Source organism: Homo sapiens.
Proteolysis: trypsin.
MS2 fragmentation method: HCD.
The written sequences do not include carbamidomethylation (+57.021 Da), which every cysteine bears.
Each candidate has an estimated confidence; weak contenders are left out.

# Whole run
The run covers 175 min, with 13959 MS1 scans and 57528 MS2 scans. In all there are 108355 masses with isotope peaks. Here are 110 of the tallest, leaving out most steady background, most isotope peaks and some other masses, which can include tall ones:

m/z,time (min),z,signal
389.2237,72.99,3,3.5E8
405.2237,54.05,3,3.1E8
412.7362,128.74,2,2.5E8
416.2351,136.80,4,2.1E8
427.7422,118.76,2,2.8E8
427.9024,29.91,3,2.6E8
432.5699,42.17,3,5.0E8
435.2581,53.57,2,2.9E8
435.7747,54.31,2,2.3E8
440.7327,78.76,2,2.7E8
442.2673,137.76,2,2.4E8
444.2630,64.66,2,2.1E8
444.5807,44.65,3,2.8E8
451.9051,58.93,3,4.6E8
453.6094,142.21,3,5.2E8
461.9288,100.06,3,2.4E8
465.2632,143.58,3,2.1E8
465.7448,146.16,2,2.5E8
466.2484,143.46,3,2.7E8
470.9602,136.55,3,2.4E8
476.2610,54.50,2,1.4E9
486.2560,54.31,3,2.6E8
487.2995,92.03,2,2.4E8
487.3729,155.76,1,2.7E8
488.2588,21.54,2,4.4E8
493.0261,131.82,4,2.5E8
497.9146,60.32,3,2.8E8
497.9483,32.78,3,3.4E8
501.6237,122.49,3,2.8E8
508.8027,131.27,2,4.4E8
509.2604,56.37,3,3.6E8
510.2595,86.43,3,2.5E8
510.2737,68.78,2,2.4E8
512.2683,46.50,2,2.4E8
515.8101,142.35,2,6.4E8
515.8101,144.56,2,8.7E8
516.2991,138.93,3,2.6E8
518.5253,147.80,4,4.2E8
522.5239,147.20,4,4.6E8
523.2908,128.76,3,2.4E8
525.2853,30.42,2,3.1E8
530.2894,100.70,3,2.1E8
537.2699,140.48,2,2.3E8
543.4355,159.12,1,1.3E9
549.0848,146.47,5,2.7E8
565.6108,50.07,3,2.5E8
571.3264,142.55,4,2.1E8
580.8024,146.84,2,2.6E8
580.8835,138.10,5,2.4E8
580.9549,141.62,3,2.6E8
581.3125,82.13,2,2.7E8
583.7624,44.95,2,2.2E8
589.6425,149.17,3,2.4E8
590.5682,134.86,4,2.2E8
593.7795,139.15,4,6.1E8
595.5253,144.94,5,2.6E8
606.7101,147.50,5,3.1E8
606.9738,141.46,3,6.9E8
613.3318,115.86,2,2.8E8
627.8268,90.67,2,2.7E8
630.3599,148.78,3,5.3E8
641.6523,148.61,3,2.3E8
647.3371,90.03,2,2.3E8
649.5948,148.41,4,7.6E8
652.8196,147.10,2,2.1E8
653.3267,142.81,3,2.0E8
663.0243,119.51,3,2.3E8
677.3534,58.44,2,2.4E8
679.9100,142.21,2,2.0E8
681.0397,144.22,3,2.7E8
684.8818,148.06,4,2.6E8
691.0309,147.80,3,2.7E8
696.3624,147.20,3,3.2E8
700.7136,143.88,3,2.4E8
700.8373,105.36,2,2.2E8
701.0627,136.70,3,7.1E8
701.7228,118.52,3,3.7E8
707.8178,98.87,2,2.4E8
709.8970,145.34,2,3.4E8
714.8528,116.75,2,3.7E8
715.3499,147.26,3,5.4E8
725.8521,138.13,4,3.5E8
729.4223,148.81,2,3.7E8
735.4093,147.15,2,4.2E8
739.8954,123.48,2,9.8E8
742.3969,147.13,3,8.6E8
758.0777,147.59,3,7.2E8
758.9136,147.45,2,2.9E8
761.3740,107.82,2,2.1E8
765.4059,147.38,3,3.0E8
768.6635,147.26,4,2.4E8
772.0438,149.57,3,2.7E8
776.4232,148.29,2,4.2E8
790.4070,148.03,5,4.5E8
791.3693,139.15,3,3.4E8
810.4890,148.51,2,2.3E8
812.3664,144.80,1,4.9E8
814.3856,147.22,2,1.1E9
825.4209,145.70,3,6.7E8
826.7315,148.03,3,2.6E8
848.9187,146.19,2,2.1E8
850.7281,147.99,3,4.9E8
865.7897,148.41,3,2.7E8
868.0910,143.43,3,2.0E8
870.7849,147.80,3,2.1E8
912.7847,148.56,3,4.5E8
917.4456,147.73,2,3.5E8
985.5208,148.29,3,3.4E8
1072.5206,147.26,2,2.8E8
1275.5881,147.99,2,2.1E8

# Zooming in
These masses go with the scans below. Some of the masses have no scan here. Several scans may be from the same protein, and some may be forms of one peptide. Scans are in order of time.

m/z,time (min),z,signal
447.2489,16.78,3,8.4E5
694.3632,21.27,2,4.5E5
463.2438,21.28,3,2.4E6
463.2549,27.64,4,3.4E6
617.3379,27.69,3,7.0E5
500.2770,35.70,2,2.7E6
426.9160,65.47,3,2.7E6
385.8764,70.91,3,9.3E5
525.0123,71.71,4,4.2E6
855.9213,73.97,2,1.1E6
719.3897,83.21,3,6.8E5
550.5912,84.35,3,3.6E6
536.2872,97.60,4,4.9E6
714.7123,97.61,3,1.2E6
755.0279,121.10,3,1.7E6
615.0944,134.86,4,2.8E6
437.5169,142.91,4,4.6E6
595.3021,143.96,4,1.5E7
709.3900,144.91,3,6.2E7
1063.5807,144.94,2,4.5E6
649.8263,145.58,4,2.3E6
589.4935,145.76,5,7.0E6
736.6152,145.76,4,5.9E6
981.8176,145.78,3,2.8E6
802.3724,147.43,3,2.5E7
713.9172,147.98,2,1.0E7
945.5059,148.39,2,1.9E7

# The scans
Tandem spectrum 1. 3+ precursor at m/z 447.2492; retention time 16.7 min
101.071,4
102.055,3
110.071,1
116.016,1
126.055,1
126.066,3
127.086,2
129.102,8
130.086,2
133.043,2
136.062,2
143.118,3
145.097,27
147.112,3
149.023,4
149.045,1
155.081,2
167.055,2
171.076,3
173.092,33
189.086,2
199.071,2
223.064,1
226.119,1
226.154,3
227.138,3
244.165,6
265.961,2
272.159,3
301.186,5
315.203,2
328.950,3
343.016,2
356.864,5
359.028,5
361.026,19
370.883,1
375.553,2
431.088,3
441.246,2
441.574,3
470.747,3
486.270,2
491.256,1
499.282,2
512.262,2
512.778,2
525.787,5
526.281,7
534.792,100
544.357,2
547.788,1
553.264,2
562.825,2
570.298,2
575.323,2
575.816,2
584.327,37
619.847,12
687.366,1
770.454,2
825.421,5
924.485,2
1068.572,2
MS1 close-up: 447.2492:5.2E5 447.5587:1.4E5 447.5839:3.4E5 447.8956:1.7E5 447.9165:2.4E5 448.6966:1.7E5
Interpreted peaks: immonium Q (101.071); y1-H2O (129.102); y1-NH3 (130.086); a2 (145.097); y1 (147.112); b2-H2O (155.081); int(TS-H2O) (171.076); b2 (173.092); int(TS) (189.086); int(PQ) (226.119); y2-H2O (226.154); y2-NH3 (227.138); y2 (244.165); b3 (272.159); y3 (301.186); y10³⁺ (356.864); prec-H2O³⁺ (441.246); prec-NH3³⁺ (441.574); y9²⁺ (486.270); y5 (499.282); y10-H2O²⁺ (525.787); y10-NH3²⁺ (526.281); y10²⁺ (534.792); int(PQRTS) (570.298); y11-H2O²⁺ (575.323); y11-NH3²⁺ (575.816); y11²⁺ (584.327); y12²⁺ (619.847); y7 (687.366); y10 (1068.572)
Call: TAVPQRTSPTGPK (confident)
Source protein: Microtubule-associated protein RP/EB family member 3 (MAPRE3, Q9UPY8)

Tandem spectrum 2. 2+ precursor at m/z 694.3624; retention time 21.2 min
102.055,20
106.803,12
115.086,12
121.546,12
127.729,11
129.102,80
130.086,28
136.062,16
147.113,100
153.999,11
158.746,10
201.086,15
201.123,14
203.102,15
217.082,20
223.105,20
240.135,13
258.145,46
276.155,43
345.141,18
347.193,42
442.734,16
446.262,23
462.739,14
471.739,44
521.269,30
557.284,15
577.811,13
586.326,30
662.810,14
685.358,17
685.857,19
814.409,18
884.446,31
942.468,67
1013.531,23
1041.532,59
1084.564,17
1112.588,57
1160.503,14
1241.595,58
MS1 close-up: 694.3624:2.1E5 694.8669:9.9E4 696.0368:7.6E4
Interpreted peaks: immonium E (102.055); y1-H2O (129.102); y1-NH3 (130.086); y1 (147.113); int(AE) (201.086); b2 (217.082); y2-H2O (258.145); y2 (276.155); y3 (347.193); y4 (446.262); b8²⁺ (471.739); b9²⁺ (521.269); y10-NH3²⁺ (577.811); y10²⁺ (586.326); prec-H2O²⁺ (685.358); prec-NH3²⁺ (685.857); b7 (814.409); b8 (942.468); b9 (1041.532)
Call: SEIERQAQVAEK (confident)
Source protein: ADP-ribosylation factor GTPase-activating protein 2 (ARFGAP2, Q8N6H7)

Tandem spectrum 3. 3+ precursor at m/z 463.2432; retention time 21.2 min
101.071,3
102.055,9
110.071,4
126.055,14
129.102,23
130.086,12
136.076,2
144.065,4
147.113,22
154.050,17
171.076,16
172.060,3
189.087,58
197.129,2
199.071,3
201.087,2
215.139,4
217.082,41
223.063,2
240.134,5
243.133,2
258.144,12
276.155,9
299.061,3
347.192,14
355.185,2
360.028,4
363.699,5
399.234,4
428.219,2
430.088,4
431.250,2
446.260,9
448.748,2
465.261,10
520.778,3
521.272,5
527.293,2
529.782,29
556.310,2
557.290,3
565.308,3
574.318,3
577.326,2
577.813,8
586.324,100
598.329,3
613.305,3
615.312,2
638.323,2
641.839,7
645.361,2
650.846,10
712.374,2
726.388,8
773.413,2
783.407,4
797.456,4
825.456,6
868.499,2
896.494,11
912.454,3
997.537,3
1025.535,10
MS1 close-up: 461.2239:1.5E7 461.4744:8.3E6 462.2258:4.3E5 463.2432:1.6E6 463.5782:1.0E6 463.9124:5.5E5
Same neutral mass as scan 2, at another charge and at about the same time. Shared peaks include scan 2's b2, b9²⁺, y1, y2, y3, y4 and y10²⁺.
Interpreted peaks: immonium Q (101.071); immonium E (102.055); y1-H2O (129.102); y1-NH3 (130.086); y1 (147.113); a2 (189.087); b2-H2O (199.071); int(AE) (201.087); int(EI-CO) (215.139); b2 (217.082); int(EI) (243.133); y2-H2O (258.144); y2 (276.155); y3 (347.192); int(IER) (399.234); y4 (446.260); y8²⁺ (465.261); y9-H2O²⁺ (520.778); b9²⁺ (521.272); int(IERQ) (527.293); y9²⁺ (529.782); y5-H2O (556.310); y5-NH3 (557.290); y5 (574.318); y10-NH3²⁺ (577.813); y10²⁺ (586.324); b5 (615.312); y11-H2O²⁺ (641.839); y6 (645.361); y11²⁺ (650.846); y7 (773.413)
Call: SEIERQAQVAEK (confident)
Source protein: ADP-ribosylation factor GTPase-activating protein 2 (ARFGAP2, Q8N6H7)

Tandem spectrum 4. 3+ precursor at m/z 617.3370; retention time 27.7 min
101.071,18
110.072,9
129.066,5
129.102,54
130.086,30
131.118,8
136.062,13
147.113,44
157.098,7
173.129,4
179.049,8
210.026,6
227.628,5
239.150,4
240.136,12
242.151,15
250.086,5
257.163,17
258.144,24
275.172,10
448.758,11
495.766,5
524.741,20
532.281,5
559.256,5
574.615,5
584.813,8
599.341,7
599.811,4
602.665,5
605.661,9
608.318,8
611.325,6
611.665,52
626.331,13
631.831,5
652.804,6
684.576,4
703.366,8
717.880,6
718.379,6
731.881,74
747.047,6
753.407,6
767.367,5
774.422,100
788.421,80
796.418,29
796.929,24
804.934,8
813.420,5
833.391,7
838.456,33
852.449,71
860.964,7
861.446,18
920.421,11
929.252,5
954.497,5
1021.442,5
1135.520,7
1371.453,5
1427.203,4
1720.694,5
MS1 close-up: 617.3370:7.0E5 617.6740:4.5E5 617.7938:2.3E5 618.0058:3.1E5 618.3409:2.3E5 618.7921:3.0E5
Interpreted peaks: immonium Q (101.071); y1-H2O (129.102); y1-NH3 (130.086); y1 (147.113); b2 (242.151); y2-H2O (257.163); y2-NH3 (258.144); y2 (275.172); b8²⁺ (448.758); y6 (599.341); prec-H2O³⁺ (611.325); prec-NH3³⁺ (611.665); b13²⁺ (626.331); b15²⁺ (703.366); b16²⁺ (731.881); b17²⁺ (788.421); y17-NH3²⁺ (796.418); y17²⁺ (804.934); b18²⁺ (852.449); y11 (954.497)
Call: LQSPSRARGPGGSPGGLQK (fairly confident)
Source protein: Protein phosphatase 1 regulatory subunit 14A (PPP1R14A, Q96A00)

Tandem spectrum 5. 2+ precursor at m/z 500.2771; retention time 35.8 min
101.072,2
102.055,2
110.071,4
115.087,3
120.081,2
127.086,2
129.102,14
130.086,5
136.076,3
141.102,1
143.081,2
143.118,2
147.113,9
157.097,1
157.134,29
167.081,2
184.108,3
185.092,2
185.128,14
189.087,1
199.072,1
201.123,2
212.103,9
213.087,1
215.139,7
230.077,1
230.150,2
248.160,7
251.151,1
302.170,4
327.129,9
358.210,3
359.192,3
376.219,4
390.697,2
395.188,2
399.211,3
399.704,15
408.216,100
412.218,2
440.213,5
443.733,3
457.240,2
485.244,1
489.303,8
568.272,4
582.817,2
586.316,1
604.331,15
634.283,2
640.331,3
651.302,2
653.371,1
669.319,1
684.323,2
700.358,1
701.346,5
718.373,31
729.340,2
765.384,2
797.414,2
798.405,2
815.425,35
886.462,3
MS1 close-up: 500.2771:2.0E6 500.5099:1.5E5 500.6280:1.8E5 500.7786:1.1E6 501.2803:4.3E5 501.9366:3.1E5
Interpreted peaks: immonium Q (101.072); y1-H2O (129.102); y1-NH3 (130.086); y1 (147.113); a2 (157.134); int(PN-CO) (184.108); b2 (185.128); int(PN) (212.103); int(ND) (230.077); y2-H2O (230.150); y2 (248.160); int(PND) (327.129); y3-H2O (358.210); y3-NH3 (359.192); y3 (376.219); y7-H2O²⁺ (399.211); y7-NH3²⁺ (399.704); y7²⁺ (408.216); int(PNDL) (440.213); y8²⁺ (443.733); y4 (489.303); int(PNDLQ) (568.272); y5-H2O (586.316); y5 (604.331); int(PNDLQT) (669.319); y6-H2O (700.358); y6-NH3 (701.346); y6 (718.373); y7-H2O (797.414); y7-NH3 (798.405); y7 (815.425); y8 (886.462)
Call: LAPNDLQTK (confident)
Source protein: Atlastin-1 (ATL1, Q8WXF7)

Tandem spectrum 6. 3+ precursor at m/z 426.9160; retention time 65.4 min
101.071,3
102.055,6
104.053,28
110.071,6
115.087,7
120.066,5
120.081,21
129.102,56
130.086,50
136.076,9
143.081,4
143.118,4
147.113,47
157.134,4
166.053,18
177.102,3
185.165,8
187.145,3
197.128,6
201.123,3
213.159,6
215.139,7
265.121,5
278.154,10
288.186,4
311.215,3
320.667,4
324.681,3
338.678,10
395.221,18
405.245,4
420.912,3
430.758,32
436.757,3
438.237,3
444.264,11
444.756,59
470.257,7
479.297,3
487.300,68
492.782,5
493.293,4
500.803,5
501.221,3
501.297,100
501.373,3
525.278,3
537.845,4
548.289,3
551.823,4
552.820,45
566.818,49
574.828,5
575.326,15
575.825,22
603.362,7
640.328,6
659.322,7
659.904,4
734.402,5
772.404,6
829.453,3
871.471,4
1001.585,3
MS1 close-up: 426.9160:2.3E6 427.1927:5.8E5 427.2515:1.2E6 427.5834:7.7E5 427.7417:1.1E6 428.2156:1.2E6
Interpreted peaks: immonium E (102.055); immonium M (104.053); y1-H2O (129.102); y1-NH3 (130.086); immonium Y (136.076); y1 (147.113); int(LV-CO) (185.165); int(LV) (213.159); y2 (278.154); b5²⁺ (338.678); b6²⁺ (395.221); prec-H2O³⁺ (420.912); b7²⁺ (444.756); b8-NH3²⁺ (492.782); b8²⁺ (501.297); y9-H2O²⁺ (552.820); b9²⁺ (566.818); b5-NH3 (659.322); b6-NH3 (772.404); b7-NH3 (871.471); b8 (1001.585)
Call: RAYRELVLMK (confident)
Source protein: Mitogen-activated protein kinase 10 (MAPK10, P53779) (or a close relative)

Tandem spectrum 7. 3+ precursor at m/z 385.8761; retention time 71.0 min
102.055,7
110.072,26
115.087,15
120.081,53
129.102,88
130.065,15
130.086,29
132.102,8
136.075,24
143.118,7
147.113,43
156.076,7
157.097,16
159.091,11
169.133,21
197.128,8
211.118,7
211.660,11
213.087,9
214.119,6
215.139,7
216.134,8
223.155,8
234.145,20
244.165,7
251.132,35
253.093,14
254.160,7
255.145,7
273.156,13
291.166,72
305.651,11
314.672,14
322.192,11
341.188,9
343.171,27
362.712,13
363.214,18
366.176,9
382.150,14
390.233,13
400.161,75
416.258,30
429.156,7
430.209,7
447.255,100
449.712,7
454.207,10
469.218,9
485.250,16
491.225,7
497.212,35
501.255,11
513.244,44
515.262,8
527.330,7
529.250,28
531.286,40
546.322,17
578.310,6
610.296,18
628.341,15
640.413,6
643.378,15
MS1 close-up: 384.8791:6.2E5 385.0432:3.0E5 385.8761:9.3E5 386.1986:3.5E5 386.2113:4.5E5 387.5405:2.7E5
Interpreted peaks: immonium H (110.072); immonium F (120.081); y1-H2O (129.102); y1-NH3 (130.086); y1 (147.113); int(VG) (157.097); int(PV-CO) (169.133); int(PV) (197.128); int(GVG) (214.119); y2-H2O (216.134); y2 (234.145); int(DH) (253.093); y3-H2O (273.156); y3 (291.166); b5²⁺ (305.651); y7²⁺ (322.192); int(DHI) (366.176); b3-H2O (382.150); y4 (390.233); b3 (400.161); y5 (447.255); a4 (485.250); b4 (513.244); y6 (546.322); prec²⁺ (578.310); b5 (610.296); y7 (643.378)
Call: FDHIPVGVGSK (confident)
Source protein: RNA-splicing ligase RtcB homolog (RTCB, Q9Y3I0)

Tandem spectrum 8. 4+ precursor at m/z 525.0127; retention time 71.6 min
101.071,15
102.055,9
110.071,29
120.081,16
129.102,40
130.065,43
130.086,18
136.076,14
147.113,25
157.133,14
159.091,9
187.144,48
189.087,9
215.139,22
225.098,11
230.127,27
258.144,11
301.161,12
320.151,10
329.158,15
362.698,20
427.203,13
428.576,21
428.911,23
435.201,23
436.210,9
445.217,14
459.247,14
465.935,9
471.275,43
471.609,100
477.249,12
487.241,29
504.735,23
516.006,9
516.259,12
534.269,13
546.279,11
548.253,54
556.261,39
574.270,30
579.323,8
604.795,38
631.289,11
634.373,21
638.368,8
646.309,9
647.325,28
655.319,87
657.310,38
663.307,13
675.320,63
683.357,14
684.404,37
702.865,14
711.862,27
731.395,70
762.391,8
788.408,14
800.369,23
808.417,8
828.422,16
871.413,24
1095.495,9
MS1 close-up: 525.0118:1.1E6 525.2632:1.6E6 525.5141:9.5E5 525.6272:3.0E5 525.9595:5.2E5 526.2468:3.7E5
Interpreted peaks: immonium Q (101.071); immonium E (102.055); immonium H (110.071); y1-H2O (129.102); y1-NH3 (130.086); y1 (147.113); immonium W (159.091); int(TL-CO) (187.144); int(ST) (189.087); int(TL) (215.139); int(SH) (225.098); y2-NH3 (258.144); b3 (301.161); b6-H2O²⁺ (329.158); y7-H2O²⁺ (427.203); y3 (435.201); y7²⁺ (436.210); a4 (459.247); b4 (487.241); y8²⁺ (504.735); y4-H2O (516.259); y4 (534.269); a5 (546.279); y9²⁺ (548.253); b5-H2O (556.261); b5 (574.270); y10²⁺ (604.795); y11-H2O²⁺ (646.309); a6 (647.325); y11²⁺ (655.319); b6-H2O (657.310); y5 (663.307); b6 (675.320); y12-H2O²⁺ (702.865); y12²⁺ (711.862); y13²⁺ (762.391); b7 (788.408); y6 (800.369); y7 (871.413); y9 (1095.495)
Call: RGSWSTLTLSHAHEVCQK (confident)
Source protein: Disks large-associated protein 4 (DLGAP4, Q9Y2H0)

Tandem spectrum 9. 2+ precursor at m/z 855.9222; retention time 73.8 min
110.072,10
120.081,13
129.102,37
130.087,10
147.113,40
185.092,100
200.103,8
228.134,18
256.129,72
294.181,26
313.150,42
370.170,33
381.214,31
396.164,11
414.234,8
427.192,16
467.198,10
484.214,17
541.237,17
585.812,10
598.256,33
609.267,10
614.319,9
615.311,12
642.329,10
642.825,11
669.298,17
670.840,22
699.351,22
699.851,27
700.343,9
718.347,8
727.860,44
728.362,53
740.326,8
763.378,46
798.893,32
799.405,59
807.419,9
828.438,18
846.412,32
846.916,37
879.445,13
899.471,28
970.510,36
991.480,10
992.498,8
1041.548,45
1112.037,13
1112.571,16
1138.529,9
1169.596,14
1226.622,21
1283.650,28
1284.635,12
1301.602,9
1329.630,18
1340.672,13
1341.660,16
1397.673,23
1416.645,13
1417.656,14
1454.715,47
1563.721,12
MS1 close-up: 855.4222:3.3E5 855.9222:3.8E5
Interpreted peaks: immonium F (120.081); y1-H2O (129.102); y1-NH3 (130.087); y1 (147.113); int(AAG) (200.103); y2 (294.181); y3 (381.214); b7-H2O (467.198); y5 (615.311); y14²⁺ (642.329); y14²⁺+i (642.825); y15²⁺ (670.840); y16²⁺ (699.351); y16²⁺+i (699.851); y17²⁺ (727.860); y17²⁺+i (728.362); y18²⁺ (763.378); y19²⁺ (798.893); y7 (828.438); prec-H2O²⁺ (846.916); y8 (899.471); y9 (970.510); y10 (1041.548); y11 (1112.571); y12 (1169.596); y13 (1226.622); y14 (1283.650); y15 (1340.672); y16 (1397.673); b18 (1417.656); y17 (1454.715)
Call: [+43.0058]-AAAGGGGGGAAAAGRAYSFK (fairly confident)
Source protein: Ras-related protein Rab-21 (RAB21, Q9UL25)

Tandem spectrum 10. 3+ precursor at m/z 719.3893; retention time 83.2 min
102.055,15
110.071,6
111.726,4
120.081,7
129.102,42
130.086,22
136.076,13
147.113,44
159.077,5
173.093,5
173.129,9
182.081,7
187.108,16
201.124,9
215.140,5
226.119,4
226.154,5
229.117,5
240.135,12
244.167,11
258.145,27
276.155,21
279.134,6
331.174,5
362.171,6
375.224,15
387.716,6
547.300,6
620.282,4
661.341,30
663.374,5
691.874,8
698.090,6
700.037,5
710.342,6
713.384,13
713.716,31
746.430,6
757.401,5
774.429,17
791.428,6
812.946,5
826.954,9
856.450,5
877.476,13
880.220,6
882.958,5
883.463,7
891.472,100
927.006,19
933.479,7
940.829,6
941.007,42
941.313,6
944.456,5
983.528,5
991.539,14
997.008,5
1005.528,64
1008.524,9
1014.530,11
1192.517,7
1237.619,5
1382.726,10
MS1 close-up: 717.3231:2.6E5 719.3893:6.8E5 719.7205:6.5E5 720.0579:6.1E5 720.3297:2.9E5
Interpreted peaks: immonium E (102.055); y1-H2O (129.102); y1-NH3 (130.086); immonium Y (136.076); y1 (147.113); int(EV-CO) (201.124); int(EV) (229.117); y2-H2O (258.145); y2 (276.155); b5²⁺ (331.174); y3 (375.224); b6²⁺ (387.716); b4 (547.300); b5 (661.341); b11²⁺ (663.374); y12²⁺ (691.874); prec-H2O³⁺ (713.384); prec-NH3³⁺ (713.716); a6 (746.430); b6-NH3 (757.401); b6 (774.429); b13²⁺ (791.428); b14²⁺ (826.954); b15-NH3²⁺ (882.958); b15-NH3²⁺+i (883.463); b15²⁺ (891.472); b16²⁺ (941.007); b17-NH3²⁺ (997.008); b17²⁺ (1005.528); y12 (1382.726)
Call: RIYNNIPANLRQQAEVEK (confident)
Source protein: ATP-dependent clpX-like chaperone, mitochondrial (CLPX, O76031)

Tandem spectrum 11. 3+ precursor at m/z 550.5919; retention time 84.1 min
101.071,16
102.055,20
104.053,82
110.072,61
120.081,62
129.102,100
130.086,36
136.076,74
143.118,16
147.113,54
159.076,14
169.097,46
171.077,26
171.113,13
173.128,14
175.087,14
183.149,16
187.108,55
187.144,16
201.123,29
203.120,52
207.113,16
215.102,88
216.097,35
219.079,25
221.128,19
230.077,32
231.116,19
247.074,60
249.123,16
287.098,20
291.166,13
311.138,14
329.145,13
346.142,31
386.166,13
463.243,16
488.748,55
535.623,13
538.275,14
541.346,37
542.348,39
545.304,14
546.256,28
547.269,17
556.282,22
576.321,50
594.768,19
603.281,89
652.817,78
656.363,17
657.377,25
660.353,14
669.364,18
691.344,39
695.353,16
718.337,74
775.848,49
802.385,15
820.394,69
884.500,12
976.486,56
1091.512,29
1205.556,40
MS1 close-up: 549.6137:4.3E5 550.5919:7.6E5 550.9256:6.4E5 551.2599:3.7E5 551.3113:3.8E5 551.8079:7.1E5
Interpreted peaks: immonium E (102.055); immonium M (104.053); y1-H2O (129.102); y1-NH3 (130.086); y1 (147.113); a2 (187.108); int(MV-CO) (203.120); b2 (215.102); int(DM-CO) (219.079); int(ND) (230.077); int(MV) (231.116); int(DM) (247.074); int(NDG) (287.098); int(VND) (329.145); b3 (346.142); int(VNDG) (386.166); y3 (463.243); y8²⁺ (488.748); y9²⁺ (546.256); y4 (576.321); y10-NH3²⁺ (594.768); y10²⁺ (603.281); y11²⁺ (652.817); y12²⁺ (718.337); y13²⁺ (775.848); y6-H2O (802.385); y6 (820.394); y8 (976.486); y9 (1091.512); y10 (1205.556)
Call: VDMVNDGVEDLRCK (confident)
Source protein: Glutathione S-transferase P (GSTP1, P09211)

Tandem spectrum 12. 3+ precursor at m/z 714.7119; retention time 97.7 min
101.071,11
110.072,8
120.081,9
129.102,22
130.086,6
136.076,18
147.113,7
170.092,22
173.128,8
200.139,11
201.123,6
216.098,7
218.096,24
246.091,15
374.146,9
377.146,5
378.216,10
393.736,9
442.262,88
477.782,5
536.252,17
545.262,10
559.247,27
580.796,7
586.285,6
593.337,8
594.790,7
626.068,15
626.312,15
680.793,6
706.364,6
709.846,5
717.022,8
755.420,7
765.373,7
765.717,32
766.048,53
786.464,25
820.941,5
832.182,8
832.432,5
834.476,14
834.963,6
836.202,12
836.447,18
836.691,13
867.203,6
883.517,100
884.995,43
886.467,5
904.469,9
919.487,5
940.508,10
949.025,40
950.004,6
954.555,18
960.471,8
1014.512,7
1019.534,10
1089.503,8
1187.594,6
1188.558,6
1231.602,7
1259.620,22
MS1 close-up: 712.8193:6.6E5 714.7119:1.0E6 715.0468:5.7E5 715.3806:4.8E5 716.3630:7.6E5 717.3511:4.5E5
Interpreted peaks: immonium Q (101.071); y1-H2O (129.102); y1-NH3 (130.086); y1 (147.113); int(LS-CO) (173.128); y3-NH3²⁺ (200.139); int(LS) (201.123); a2 (218.096); b2 (246.091); b3 (374.146); y6²⁺ (393.736); y7²⁺ (442.262); y8²⁺ (477.782); b10-H2O²⁺ (536.252); b10²⁺ (545.262); b11-NH3²⁺ (586.285); b11²⁺ (594.790); y6 (786.464); y15²⁺ (834.476); y7 (883.517); y16²⁺ (884.995); y17-NH3²⁺ (940.508); y17²⁺ (949.025); y8 (954.555); b10 (1089.503); b12 (1259.620)
Call: NMQTSGRLSNVAPPCILRK (fairly confident)
Source protein: Microtubule-associated protein RP/EB family member 3 (MAPRE3, Q9UPY8)

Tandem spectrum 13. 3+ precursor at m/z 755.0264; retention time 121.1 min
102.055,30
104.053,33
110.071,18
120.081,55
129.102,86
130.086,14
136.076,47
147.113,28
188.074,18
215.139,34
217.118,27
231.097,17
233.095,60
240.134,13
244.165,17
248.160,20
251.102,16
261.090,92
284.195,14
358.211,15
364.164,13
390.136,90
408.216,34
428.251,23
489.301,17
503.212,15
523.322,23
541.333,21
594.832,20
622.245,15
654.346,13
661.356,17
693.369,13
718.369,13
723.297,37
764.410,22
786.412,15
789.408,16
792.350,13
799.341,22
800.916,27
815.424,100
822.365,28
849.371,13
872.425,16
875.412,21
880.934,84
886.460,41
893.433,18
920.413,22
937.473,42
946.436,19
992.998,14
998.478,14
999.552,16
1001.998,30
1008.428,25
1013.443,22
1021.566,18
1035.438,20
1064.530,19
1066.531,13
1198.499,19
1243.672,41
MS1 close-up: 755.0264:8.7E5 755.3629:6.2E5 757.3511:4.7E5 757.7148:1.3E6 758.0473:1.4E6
Against scan 5, the neutral mass is about 1263.52 Da heavier. The peaks in common include that scan's y1, y2, y4, y6, y7, y7²⁺ and y8.
Interpreted peaks: immonium E (102.055); immonium M (104.053); immonium F (120.081); y1-H2O (129.102); y1-NH3 (130.086); y1 (147.113); a2 (233.095); y2 (248.160); b2 (261.090); y3-H2O (358.211); b3 (390.136); y7²⁺ (408.216); y4 (489.301); b4 (503.212); y6 (718.369); y15²⁺ (800.916); y7 (815.424); y16-NH3²⁺ (872.425); y16²⁺ (880.934); y8 (886.460); y17²⁺ (937.473); y18-H2O²⁺ (992.998); y9 (999.552); y18²⁺ (1001.998); y19²⁺ (1066.531); y11 (1243.672)
Call: MEEICGGDKPFLAPNDLQTK (confident)
Source protein: Atlastin-1 (ATL1, Q8WXF7)

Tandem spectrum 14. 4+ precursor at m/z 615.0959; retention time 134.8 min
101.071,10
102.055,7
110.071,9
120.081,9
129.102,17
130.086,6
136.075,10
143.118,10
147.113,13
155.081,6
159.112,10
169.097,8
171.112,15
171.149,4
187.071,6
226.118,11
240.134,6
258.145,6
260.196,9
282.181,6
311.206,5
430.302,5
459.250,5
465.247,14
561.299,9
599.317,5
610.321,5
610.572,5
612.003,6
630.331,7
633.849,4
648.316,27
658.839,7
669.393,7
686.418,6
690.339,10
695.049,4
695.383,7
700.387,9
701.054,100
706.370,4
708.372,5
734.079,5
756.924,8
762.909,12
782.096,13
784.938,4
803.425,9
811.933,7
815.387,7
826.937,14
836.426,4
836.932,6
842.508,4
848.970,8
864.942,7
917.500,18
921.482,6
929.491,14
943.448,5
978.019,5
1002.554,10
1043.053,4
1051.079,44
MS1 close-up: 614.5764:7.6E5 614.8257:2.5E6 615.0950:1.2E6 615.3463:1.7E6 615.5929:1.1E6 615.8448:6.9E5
Interpreted peaks: immonium Q (101.071); immonium E (102.055); immonium H (110.071); y1-H2O (129.102); y1-NH3 (130.086); a2 (143.118); y1 (147.113); int(PG) (155.081); b2 (171.112); int(GE) (187.071); b3-H2O (240.134); b3 (258.145); y2 (260.196); y4 (430.302); y17³⁺ (612.003); y6-NH3 (669.393); y6 (686.418); y20³⁺ (701.054); y21³⁺ (734.079); y23³⁺ (782.096); y15²⁺ (784.938); y8 (842.508); y16²⁺ (848.970); y17²⁺ (917.500); b21²⁺ (1043.053); y20²⁺ (1051.079)
Call: IGSVPGIHQLRDVGGEGVQQGLLK (confident)
Source protein: ATP-dependent clpX-like chaperone, mitochondrial (CLPX, O76031)

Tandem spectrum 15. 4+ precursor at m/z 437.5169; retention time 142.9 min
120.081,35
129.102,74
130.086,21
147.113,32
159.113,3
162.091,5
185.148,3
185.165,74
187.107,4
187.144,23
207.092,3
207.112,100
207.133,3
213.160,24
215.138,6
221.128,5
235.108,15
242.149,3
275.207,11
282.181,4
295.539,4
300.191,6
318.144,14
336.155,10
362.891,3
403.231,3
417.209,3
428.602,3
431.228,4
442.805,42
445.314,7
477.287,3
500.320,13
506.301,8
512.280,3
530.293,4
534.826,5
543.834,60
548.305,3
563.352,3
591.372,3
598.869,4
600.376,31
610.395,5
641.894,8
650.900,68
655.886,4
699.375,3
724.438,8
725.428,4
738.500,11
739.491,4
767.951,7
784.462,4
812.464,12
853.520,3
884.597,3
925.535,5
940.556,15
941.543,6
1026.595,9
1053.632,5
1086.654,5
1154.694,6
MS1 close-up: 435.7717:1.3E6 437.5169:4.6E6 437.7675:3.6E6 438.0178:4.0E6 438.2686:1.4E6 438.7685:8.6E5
Interpreted peaks: immonium F (120.081); y1-H2O (129.102); y1-NH3 (130.086); y1 (147.113); int(VS-CO) (159.113); a2 (185.165); int(VS) (187.107); int(TL-CO) (187.144); int(SF-CO) (207.112); b2 (213.160); int(TL) (215.138); int(SF) (235.108); y2 (275.207); b3-H2O (282.181); y8³⁺ (295.539); b3 (300.191); int(SFT-H2O) (318.144); int(SFT) (336.155); y10³⁺ (362.891); y8²⁺ (442.805); y4 (445.314); y9²⁺ (500.320); b5-H2O (530.293); y10-H2O²⁺ (534.826); y10²⁺ (543.834); b5 (548.305); y11-H2O²⁺ (591.372); y11²⁺ (600.376); y12-H2O²⁺ (641.894); y12²⁺ (650.900); y13²⁺ (724.438); y14²⁺ (767.951); y8 (884.597); y10 (1086.654)
Call: LVSFTLSDLRAVGLKK (confident)
Source protein: E3 ubiquitin-protein ligase HECW2 (HECW2, Q9P2P5)

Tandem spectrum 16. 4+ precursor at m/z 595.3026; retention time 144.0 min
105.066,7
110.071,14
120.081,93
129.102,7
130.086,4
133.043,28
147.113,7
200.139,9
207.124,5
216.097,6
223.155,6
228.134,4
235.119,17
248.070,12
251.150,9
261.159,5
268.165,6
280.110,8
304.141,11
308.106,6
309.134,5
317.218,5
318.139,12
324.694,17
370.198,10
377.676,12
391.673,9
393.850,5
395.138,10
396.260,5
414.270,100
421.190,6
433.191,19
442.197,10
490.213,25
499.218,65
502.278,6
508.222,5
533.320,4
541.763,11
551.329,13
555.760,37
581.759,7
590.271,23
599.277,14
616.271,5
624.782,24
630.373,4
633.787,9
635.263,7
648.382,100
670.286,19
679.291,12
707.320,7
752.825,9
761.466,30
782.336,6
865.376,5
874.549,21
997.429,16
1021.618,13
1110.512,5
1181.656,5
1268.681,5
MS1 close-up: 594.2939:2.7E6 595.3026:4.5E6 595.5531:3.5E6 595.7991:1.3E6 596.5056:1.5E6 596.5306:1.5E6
Interpreted peaks: immonium H (110.071); immonium F (120.081); y1-H2O (129.102); y1-NH3 (130.086); immonium C(cam) (133.043); y1 (147.113); int(NI-CO) (200.139); int(PH-CO) (207.124); int(TN) (216.097); a2 (223.155); int(NI) (228.134); int(PH) (235.119); int(SC) (248.070); b2 (251.150); int(FL) (261.159); int(PGL) (268.165); int(CF-CO) (280.110); int(CF) (308.106); b5-H2O²⁺ (309.134); y3 (317.218); b5²⁺ (318.139); y6²⁺ (324.694); b3-H2O (370.198); b6²⁺ (391.673); int(SCF) (395.138); y4-H2O (396.260); y4 (414.270); int(CFL) (421.190); b7-H2O²⁺ (433.191); b7²⁺ (442.197); b8-H2O²⁺ (490.213); b8²⁺ (499.218); int(PHPGL) (502.278); int(ISCF) (508.222); y5 (551.329); b9²⁺ (555.760); b10-H2O²⁺ (590.271); b10²⁺ (599.277); y6 (648.382); b11-H2O²⁺ (670.286); b11²⁺ (679.291); b12²⁺ (752.825); y7 (761.466); b6 (782.336); b7-H2O (865.376); y8 (874.549); b8 (997.429); y9 (1021.618); b9 (1110.512); y10 (1181.656); y11 (1268.681)
Call: HIHSCFTNISCFLLPHPGLK (confident)
Source protein: Atlastin-1 (ATL1, Q8WXF7)

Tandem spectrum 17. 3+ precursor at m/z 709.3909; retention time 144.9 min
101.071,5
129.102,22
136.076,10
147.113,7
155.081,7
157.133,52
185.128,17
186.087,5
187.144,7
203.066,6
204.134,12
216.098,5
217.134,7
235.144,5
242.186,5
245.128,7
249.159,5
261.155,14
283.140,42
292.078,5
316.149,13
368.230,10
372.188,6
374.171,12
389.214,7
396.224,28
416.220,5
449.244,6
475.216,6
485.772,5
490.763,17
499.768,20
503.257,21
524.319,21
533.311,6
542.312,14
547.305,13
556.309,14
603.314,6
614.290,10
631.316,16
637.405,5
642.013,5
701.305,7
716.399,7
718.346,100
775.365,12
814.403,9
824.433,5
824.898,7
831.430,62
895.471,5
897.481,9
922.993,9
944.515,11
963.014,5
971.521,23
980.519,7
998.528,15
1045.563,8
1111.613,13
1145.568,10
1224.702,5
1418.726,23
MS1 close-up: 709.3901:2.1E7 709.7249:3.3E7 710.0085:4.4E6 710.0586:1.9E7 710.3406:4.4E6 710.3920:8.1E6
Interpreted peaks: immonium Q (101.071); y1-H2O (129.102); y1 (147.113); int(PG) (155.081); a2 (157.133); b2 (185.128); int(GQ) (186.087); y2 (204.134); int(SQ) (216.098); int(PF-CO) (217.134); int(LK) (242.186); int(PF) (245.128); y3 (261.155); int(PGQ) (283.140); y4-NH3 (372.188); int(PFE) (374.171); y4 (389.214); int(LPGQ) (396.224); y8²⁺ (416.220); int(PFET) (475.216); y5 (503.257); int(PGQLK) (524.319); y6-NH3 (614.290); y6 (631.316); y7 (718.346); y8-NH3 (814.403); y8 (831.430); y17²⁺ (922.993); y9 (944.515); y18-NH3²⁺ (963.014); y18²⁺ (971.521); y10 (1045.563); y13 (1418.726)
Call: ALPGQLKPFETLLSQNQGGK (confident)
Source protein: Glutathione S-transferase P (GSTP1, P09211)

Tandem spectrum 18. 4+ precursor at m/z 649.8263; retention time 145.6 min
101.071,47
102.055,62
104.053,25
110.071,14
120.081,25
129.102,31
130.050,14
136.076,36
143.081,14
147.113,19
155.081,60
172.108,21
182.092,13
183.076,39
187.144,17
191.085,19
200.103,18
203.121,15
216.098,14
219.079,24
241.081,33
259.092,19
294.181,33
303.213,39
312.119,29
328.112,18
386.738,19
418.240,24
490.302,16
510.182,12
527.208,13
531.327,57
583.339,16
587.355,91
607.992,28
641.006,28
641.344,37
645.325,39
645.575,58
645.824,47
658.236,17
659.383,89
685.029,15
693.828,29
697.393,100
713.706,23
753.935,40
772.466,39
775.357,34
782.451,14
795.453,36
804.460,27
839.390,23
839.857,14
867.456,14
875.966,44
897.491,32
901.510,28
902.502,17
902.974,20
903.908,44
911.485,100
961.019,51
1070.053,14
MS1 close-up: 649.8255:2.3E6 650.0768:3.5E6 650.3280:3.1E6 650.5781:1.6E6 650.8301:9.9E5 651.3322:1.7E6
Interpreted peaks: a1 (101.071); immonium E (102.055); immonium M (104.053); y1-H2O (129.102); immonium Y (136.076); y1 (147.113); a2 (172.108); b2-H2O (182.092); b2-NH3 (183.076); int(SM-CO) (191.085); b2 (200.103); int(SM) (219.079); int(EE-H2O) (241.081); int(EE) (259.092); y2 (303.213); b3-NH3 (312.119); y6²⁺ (386.738); y3 (418.240); b5-H2O (527.208); y4 (531.327); y15³⁺ (607.992); prec-H2O⁴⁺ (645.325); prec-NH3⁴⁺ (645.575); prec-NH3⁴⁺+i (645.824); y5 (659.383); b13-H2O²⁺ (693.828); y18³⁺ (713.706); y6 (772.466); b14-H2O²⁺ (775.357); b15-H2O²⁺ (839.390); y14-NH3²⁺ (867.456); y14²⁺ (875.966); y7 (901.510); y15-NH3²⁺ (902.974); b16-H2O²⁺ (903.908); y15²⁺ (911.485); y16²⁺ (961.019); y18²⁺ (1070.053)
Call: QAEESMVASMRLAYQELQIDRK (confident)
Source protein: ADP-ribosylation factor GTPase-activating protein 2 (ARFGAP2, Q8N6H7)

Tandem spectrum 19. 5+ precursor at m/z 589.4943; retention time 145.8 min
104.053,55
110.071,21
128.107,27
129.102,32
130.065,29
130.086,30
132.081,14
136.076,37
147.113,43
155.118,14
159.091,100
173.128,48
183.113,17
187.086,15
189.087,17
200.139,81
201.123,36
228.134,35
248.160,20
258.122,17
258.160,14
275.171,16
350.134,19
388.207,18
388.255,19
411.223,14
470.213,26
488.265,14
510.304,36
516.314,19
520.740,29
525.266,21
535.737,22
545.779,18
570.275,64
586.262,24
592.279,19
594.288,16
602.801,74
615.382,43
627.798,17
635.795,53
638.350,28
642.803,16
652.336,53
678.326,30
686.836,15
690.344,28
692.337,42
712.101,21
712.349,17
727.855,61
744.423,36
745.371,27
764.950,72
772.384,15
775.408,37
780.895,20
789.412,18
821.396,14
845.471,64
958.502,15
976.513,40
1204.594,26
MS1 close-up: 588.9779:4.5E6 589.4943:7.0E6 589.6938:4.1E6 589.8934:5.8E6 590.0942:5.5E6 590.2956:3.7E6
Interpreted peaks: immonium M (104.053); immonium H (110.071); y1-H2O (129.102); y1-NH3 (130.086); immonium Y (136.076); y1 (147.113); immonium W (159.091); a2 (173.128); b2-H2O (183.113); int(TS) (189.087); int(NL-CO) (200.139); b2 (201.123); int(NL) (228.134); y2 (248.160); int(AW) (258.122); y6²⁺ (388.207); y3 (411.223); y8²⁺ (488.265); y4 (525.266); y9²⁺ (545.779); b10²⁺ (570.275); y10-NH3²⁺ (594.288); y10²⁺ (602.801); b11²⁺ (635.795); y5 (638.350); y11²⁺ (652.336); b12²⁺ (692.337); b13²⁺ (727.855); y12²⁺ (745.371); y13-NH3²⁺ (772.384); y6 (775.408); y13²⁺ (780.895); y8-NH3 (958.502); y10 (1204.594)
Call: VTSENLSRHDMLAWVNDSLHLNYTK (confident)
Source protein: Microtubule-associated protein RP/EB family member 3 (MAPRE3, Q9UPY8)

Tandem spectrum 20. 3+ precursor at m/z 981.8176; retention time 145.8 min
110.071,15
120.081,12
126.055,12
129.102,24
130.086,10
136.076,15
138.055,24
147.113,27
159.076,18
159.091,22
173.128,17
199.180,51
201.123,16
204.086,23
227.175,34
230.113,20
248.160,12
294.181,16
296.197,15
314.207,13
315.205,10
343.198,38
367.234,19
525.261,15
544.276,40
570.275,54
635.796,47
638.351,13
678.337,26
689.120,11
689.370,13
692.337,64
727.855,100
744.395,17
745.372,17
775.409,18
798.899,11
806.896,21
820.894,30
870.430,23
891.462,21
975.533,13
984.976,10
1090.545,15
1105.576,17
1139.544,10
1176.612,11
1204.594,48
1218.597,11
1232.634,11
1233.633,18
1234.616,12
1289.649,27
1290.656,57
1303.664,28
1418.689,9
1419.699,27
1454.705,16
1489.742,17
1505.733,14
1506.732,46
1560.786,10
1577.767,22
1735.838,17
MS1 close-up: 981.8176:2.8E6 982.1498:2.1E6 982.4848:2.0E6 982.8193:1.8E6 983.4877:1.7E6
The same neutral mass as scan 19, in a different charge state and at about the same time. Recurring here: that scan's b13²⁺, y1, y2, y4, y5, y6, y10 and y12²⁺.
Interpreted peaks: immonium H (110.071); y1-H2O (129.102); y1-NH3 (130.086); immonium Y (136.076); y1 (147.113); immonium W (159.091); a2 (173.128); b2 (201.123); y2 (248.160); y4 (525.261); b10²⁺ (570.275); b11²⁺ (635.796); y5 (638.351); b12²⁺ (692.337); b13²⁺ (727.855); y12²⁺ (745.372); y6 (775.409); b14²⁺ (820.894); b15²⁺ (870.430); y8 (975.533); y9 (1090.545); b10 (1139.544); y10 (1204.594); y11 (1303.664); b13 (1454.705); y12 (1489.742); y13 (1560.786)
Call: VTSENLSRHDMLAWVNDSLHLNYTK (confident)
Source protein: Microtubule-associated protein RP/EB family member 3 (MAPRE3, Q9UPY8)

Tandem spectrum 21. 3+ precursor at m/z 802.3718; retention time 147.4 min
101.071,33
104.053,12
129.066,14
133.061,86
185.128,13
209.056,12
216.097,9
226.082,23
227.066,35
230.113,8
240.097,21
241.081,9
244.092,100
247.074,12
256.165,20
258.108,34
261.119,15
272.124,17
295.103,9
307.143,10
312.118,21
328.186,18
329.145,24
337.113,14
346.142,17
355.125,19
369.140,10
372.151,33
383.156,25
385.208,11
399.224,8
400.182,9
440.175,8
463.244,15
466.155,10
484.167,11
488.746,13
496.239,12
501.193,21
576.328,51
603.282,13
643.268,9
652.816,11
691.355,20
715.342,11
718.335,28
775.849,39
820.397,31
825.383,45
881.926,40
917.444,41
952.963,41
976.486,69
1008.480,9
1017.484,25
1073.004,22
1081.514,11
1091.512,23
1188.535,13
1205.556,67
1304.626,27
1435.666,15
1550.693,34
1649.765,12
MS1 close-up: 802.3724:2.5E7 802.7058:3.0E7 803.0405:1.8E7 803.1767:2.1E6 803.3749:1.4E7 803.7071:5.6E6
Against scan 11, this peptide measures about 755.34 Da heavier. The peaks in common include scan 11's y8, y8²⁺, y9, y10, y10²⁺, y11²⁺, y12²⁺ and y13²⁺.
Interpreted peaks: immonium Q (101.071); immonium M (104.053); int(AL) (185.128); a2 (216.097); b2-H2O (226.082); b2-NH3 (227.066); int(QE-CO) (230.113); int(QE-H2O) (240.097); b2 (244.092); int(DM) (247.074); int(AAL) (256.165); int(QE) (258.108); int(EAA) (272.124); y2 (307.143); int(LVD) (328.186); int(QEA) (329.145); int(VDM) (346.142); b3-NH3 (355.125); b3 (372.151); int(EAAL) (385.208); int(ALVD) (399.224); int(QEAA) (400.182); y3 (463.244); b4-NH3 (484.167); y8²⁺ (488.746); b4 (501.193); y4 (576.328); y10²⁺ (603.282); b6 (643.268); y11²⁺ (652.816); y5 (691.355); y12²⁺ (718.335); y13²⁺ (775.849); y6 (820.397); y14²⁺ (825.383); y15²⁺ (881.926); y16²⁺ (917.444); y17²⁺ (952.963); y8 (976.486); y18-H2O²⁺ (1008.480); y18²⁺ (1017.484); y19-NH3²⁺ (1073.004); y19²⁺ (1081.514); y9 (1091.512); y10-NH3 (1188.535); y10 (1205.556); y11 (1304.626); y12 (1435.666); y13 (1550.693); y14 (1649.765)
Call: DQQEAALVDMVNDGVEDLRCK (confident)
Source protein: Glutathione S-transferase P (GSTP1, P09211)

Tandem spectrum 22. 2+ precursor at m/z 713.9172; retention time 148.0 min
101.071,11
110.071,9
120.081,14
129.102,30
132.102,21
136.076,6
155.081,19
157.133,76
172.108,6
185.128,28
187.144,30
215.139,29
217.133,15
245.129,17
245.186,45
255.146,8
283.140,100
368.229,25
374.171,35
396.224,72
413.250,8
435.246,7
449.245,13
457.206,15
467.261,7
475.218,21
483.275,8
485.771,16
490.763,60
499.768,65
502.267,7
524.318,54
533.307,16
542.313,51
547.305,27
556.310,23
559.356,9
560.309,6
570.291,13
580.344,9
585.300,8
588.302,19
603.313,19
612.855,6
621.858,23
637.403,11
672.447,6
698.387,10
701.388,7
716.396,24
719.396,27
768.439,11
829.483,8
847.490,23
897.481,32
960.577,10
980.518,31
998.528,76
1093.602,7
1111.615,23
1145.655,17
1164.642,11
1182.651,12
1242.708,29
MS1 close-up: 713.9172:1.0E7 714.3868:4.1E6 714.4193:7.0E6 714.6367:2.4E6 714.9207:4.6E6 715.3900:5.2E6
Against scan 17, the neutral mass is about 699.33 Da lighter. The peaks in common include that scan's b2. Shifted by that mass, divided by the ion's charge: that scan's y8 to 132.102 (y1 here), y9 to 245.186 (y2 here), y13 to 719.396 (y6 here), y18²⁺ to 621.858 (y11²⁺ here).
Interpreted peaks: immonium Q (101.071); immonium F (120.081); y1 (132.102); a2 (157.133); b2 (185.128); y2 (245.186); int(PGQ) (283.140); int(PFE) (374.171); int(LPGQ) (396.224); b5-H2O (449.245); b5 (467.261); int(PFET) (475.218); int(KPFE) (502.267); int(PGQLK) (524.318); b6 (580.344); int(PFETL) (588.302); y11-H2O²⁺ (612.855); y11²⁺ (621.858); y6-H2O (701.388); y6 (719.396); y7-H2O (829.483); y7 (847.490); y8 (960.577); y10 (1145.655); b11-H2O (1164.642); b11 (1182.651); y11 (1242.708)
Call: ALPGQLKPFETLL (confident)
Source protein: Glutathione S-transferase P (GSTP1, P09211)

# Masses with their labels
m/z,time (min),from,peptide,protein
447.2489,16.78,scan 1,TAVPQRTSPTGPK,MAPRE3
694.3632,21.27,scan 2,SEIERQAQVAEK,ARFGAP2
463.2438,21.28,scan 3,SEIERQAQVAEK,ARFGAP2
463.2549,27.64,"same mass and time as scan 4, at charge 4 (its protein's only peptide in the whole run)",LQSPSRARGPGGSPGGLQK,PPP1R14A (rests on one peptide)
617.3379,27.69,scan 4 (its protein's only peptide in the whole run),LQSPSRARGPGGSPGGLQK,PPP1R14A (rests on one peptide)
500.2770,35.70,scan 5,LAPNDLQTK,ATL1
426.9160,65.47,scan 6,RAYRELVLMK,MAPK10 (or a close relative)
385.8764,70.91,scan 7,FDHIPVGVGSK,RTCB
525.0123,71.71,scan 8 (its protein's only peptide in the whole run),RGSWSTLTLSHAHEVCQK,DLGAP4 (rests on one peptide)
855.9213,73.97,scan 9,[+43.0058]-AAAGGGGGGAAAAGRAYSFK,RAB21
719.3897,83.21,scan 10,RIYNNIPANLRQQAEVEK,CLPX
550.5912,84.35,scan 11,VDMVNDGVEDLRCK,GSTP1
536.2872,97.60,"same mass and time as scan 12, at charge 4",NMQTSGRLSNVAPPCILRK,MAPRE3
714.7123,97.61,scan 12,NMQTSGRLSNVAPPCILRK,MAPRE3
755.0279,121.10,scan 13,MEEICGGDKPFLAPNDLQTK,ATL1
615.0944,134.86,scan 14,IGSVPGIHQLRDVGGEGVQQGLLK,CLPX
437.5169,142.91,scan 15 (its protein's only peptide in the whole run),LVSFTLSDLRAVGLKK,HECW2 (rests on one peptide)
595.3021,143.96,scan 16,HIHSCFTNISCFLLPHPGLK,ATL1
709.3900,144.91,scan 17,ALPGQLKPFETLLSQNQGGK,GSTP1
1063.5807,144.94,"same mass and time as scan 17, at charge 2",ALPGQLKPFETLLSQNQGGK,GSTP1
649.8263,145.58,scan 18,QAEESMVASMRLAYQELQIDRK,ARFGAP2
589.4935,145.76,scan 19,VTSENLSRHDMLAWVNDSLHLNYTK,MAPRE3
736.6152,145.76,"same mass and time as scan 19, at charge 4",VTSENLSRHDMLAWVNDSLHLNYTK,MAPRE3
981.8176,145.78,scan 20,VTSENLSRHDMLAWVNDSLHLNYTK,MAPRE3
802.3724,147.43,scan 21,DQQEAALVDMVNDGVEDLRCK,GSTP1
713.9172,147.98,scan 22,ALPGQLKPFETLL,GSTP1
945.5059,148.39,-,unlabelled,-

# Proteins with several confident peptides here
- Scans 1, 12, 19 and 20: 3 peptides of Microtubule-associated protein RP/EB family member 3 (MAPRE3, Q9UPY8). These scans cover residues 10-34 and 155-186 of its 281 residues.
- Scans 2, 3 and 18: 2 peptides of ADP-ribosylation factor GTPase-activating protein 2 (ARFGAP2, Q8N6H7). These scans cover residues 242-253 and 265-286 of its 521 residues.
- Scans 5, 13 and 16: 3 peptides of Atlastin-1 (ATL1, Q8WXF7). These scans cover residues 256-275 and 371-390 of its 558 residues.
- Scans 10 and 14: 2 peptides of ATP-dependent clpX-like chaperone, mitochondrial (CLPX, O76031). These scans cover residues 200-217 and 363-386 of its 633 residues.
- Scans 11, 17, 21 and 22: 4 peptides of Glutathione S-transferase P (GSTP1, P09211). These scans cover residues 83-103 and 122-141 of its 210 residues.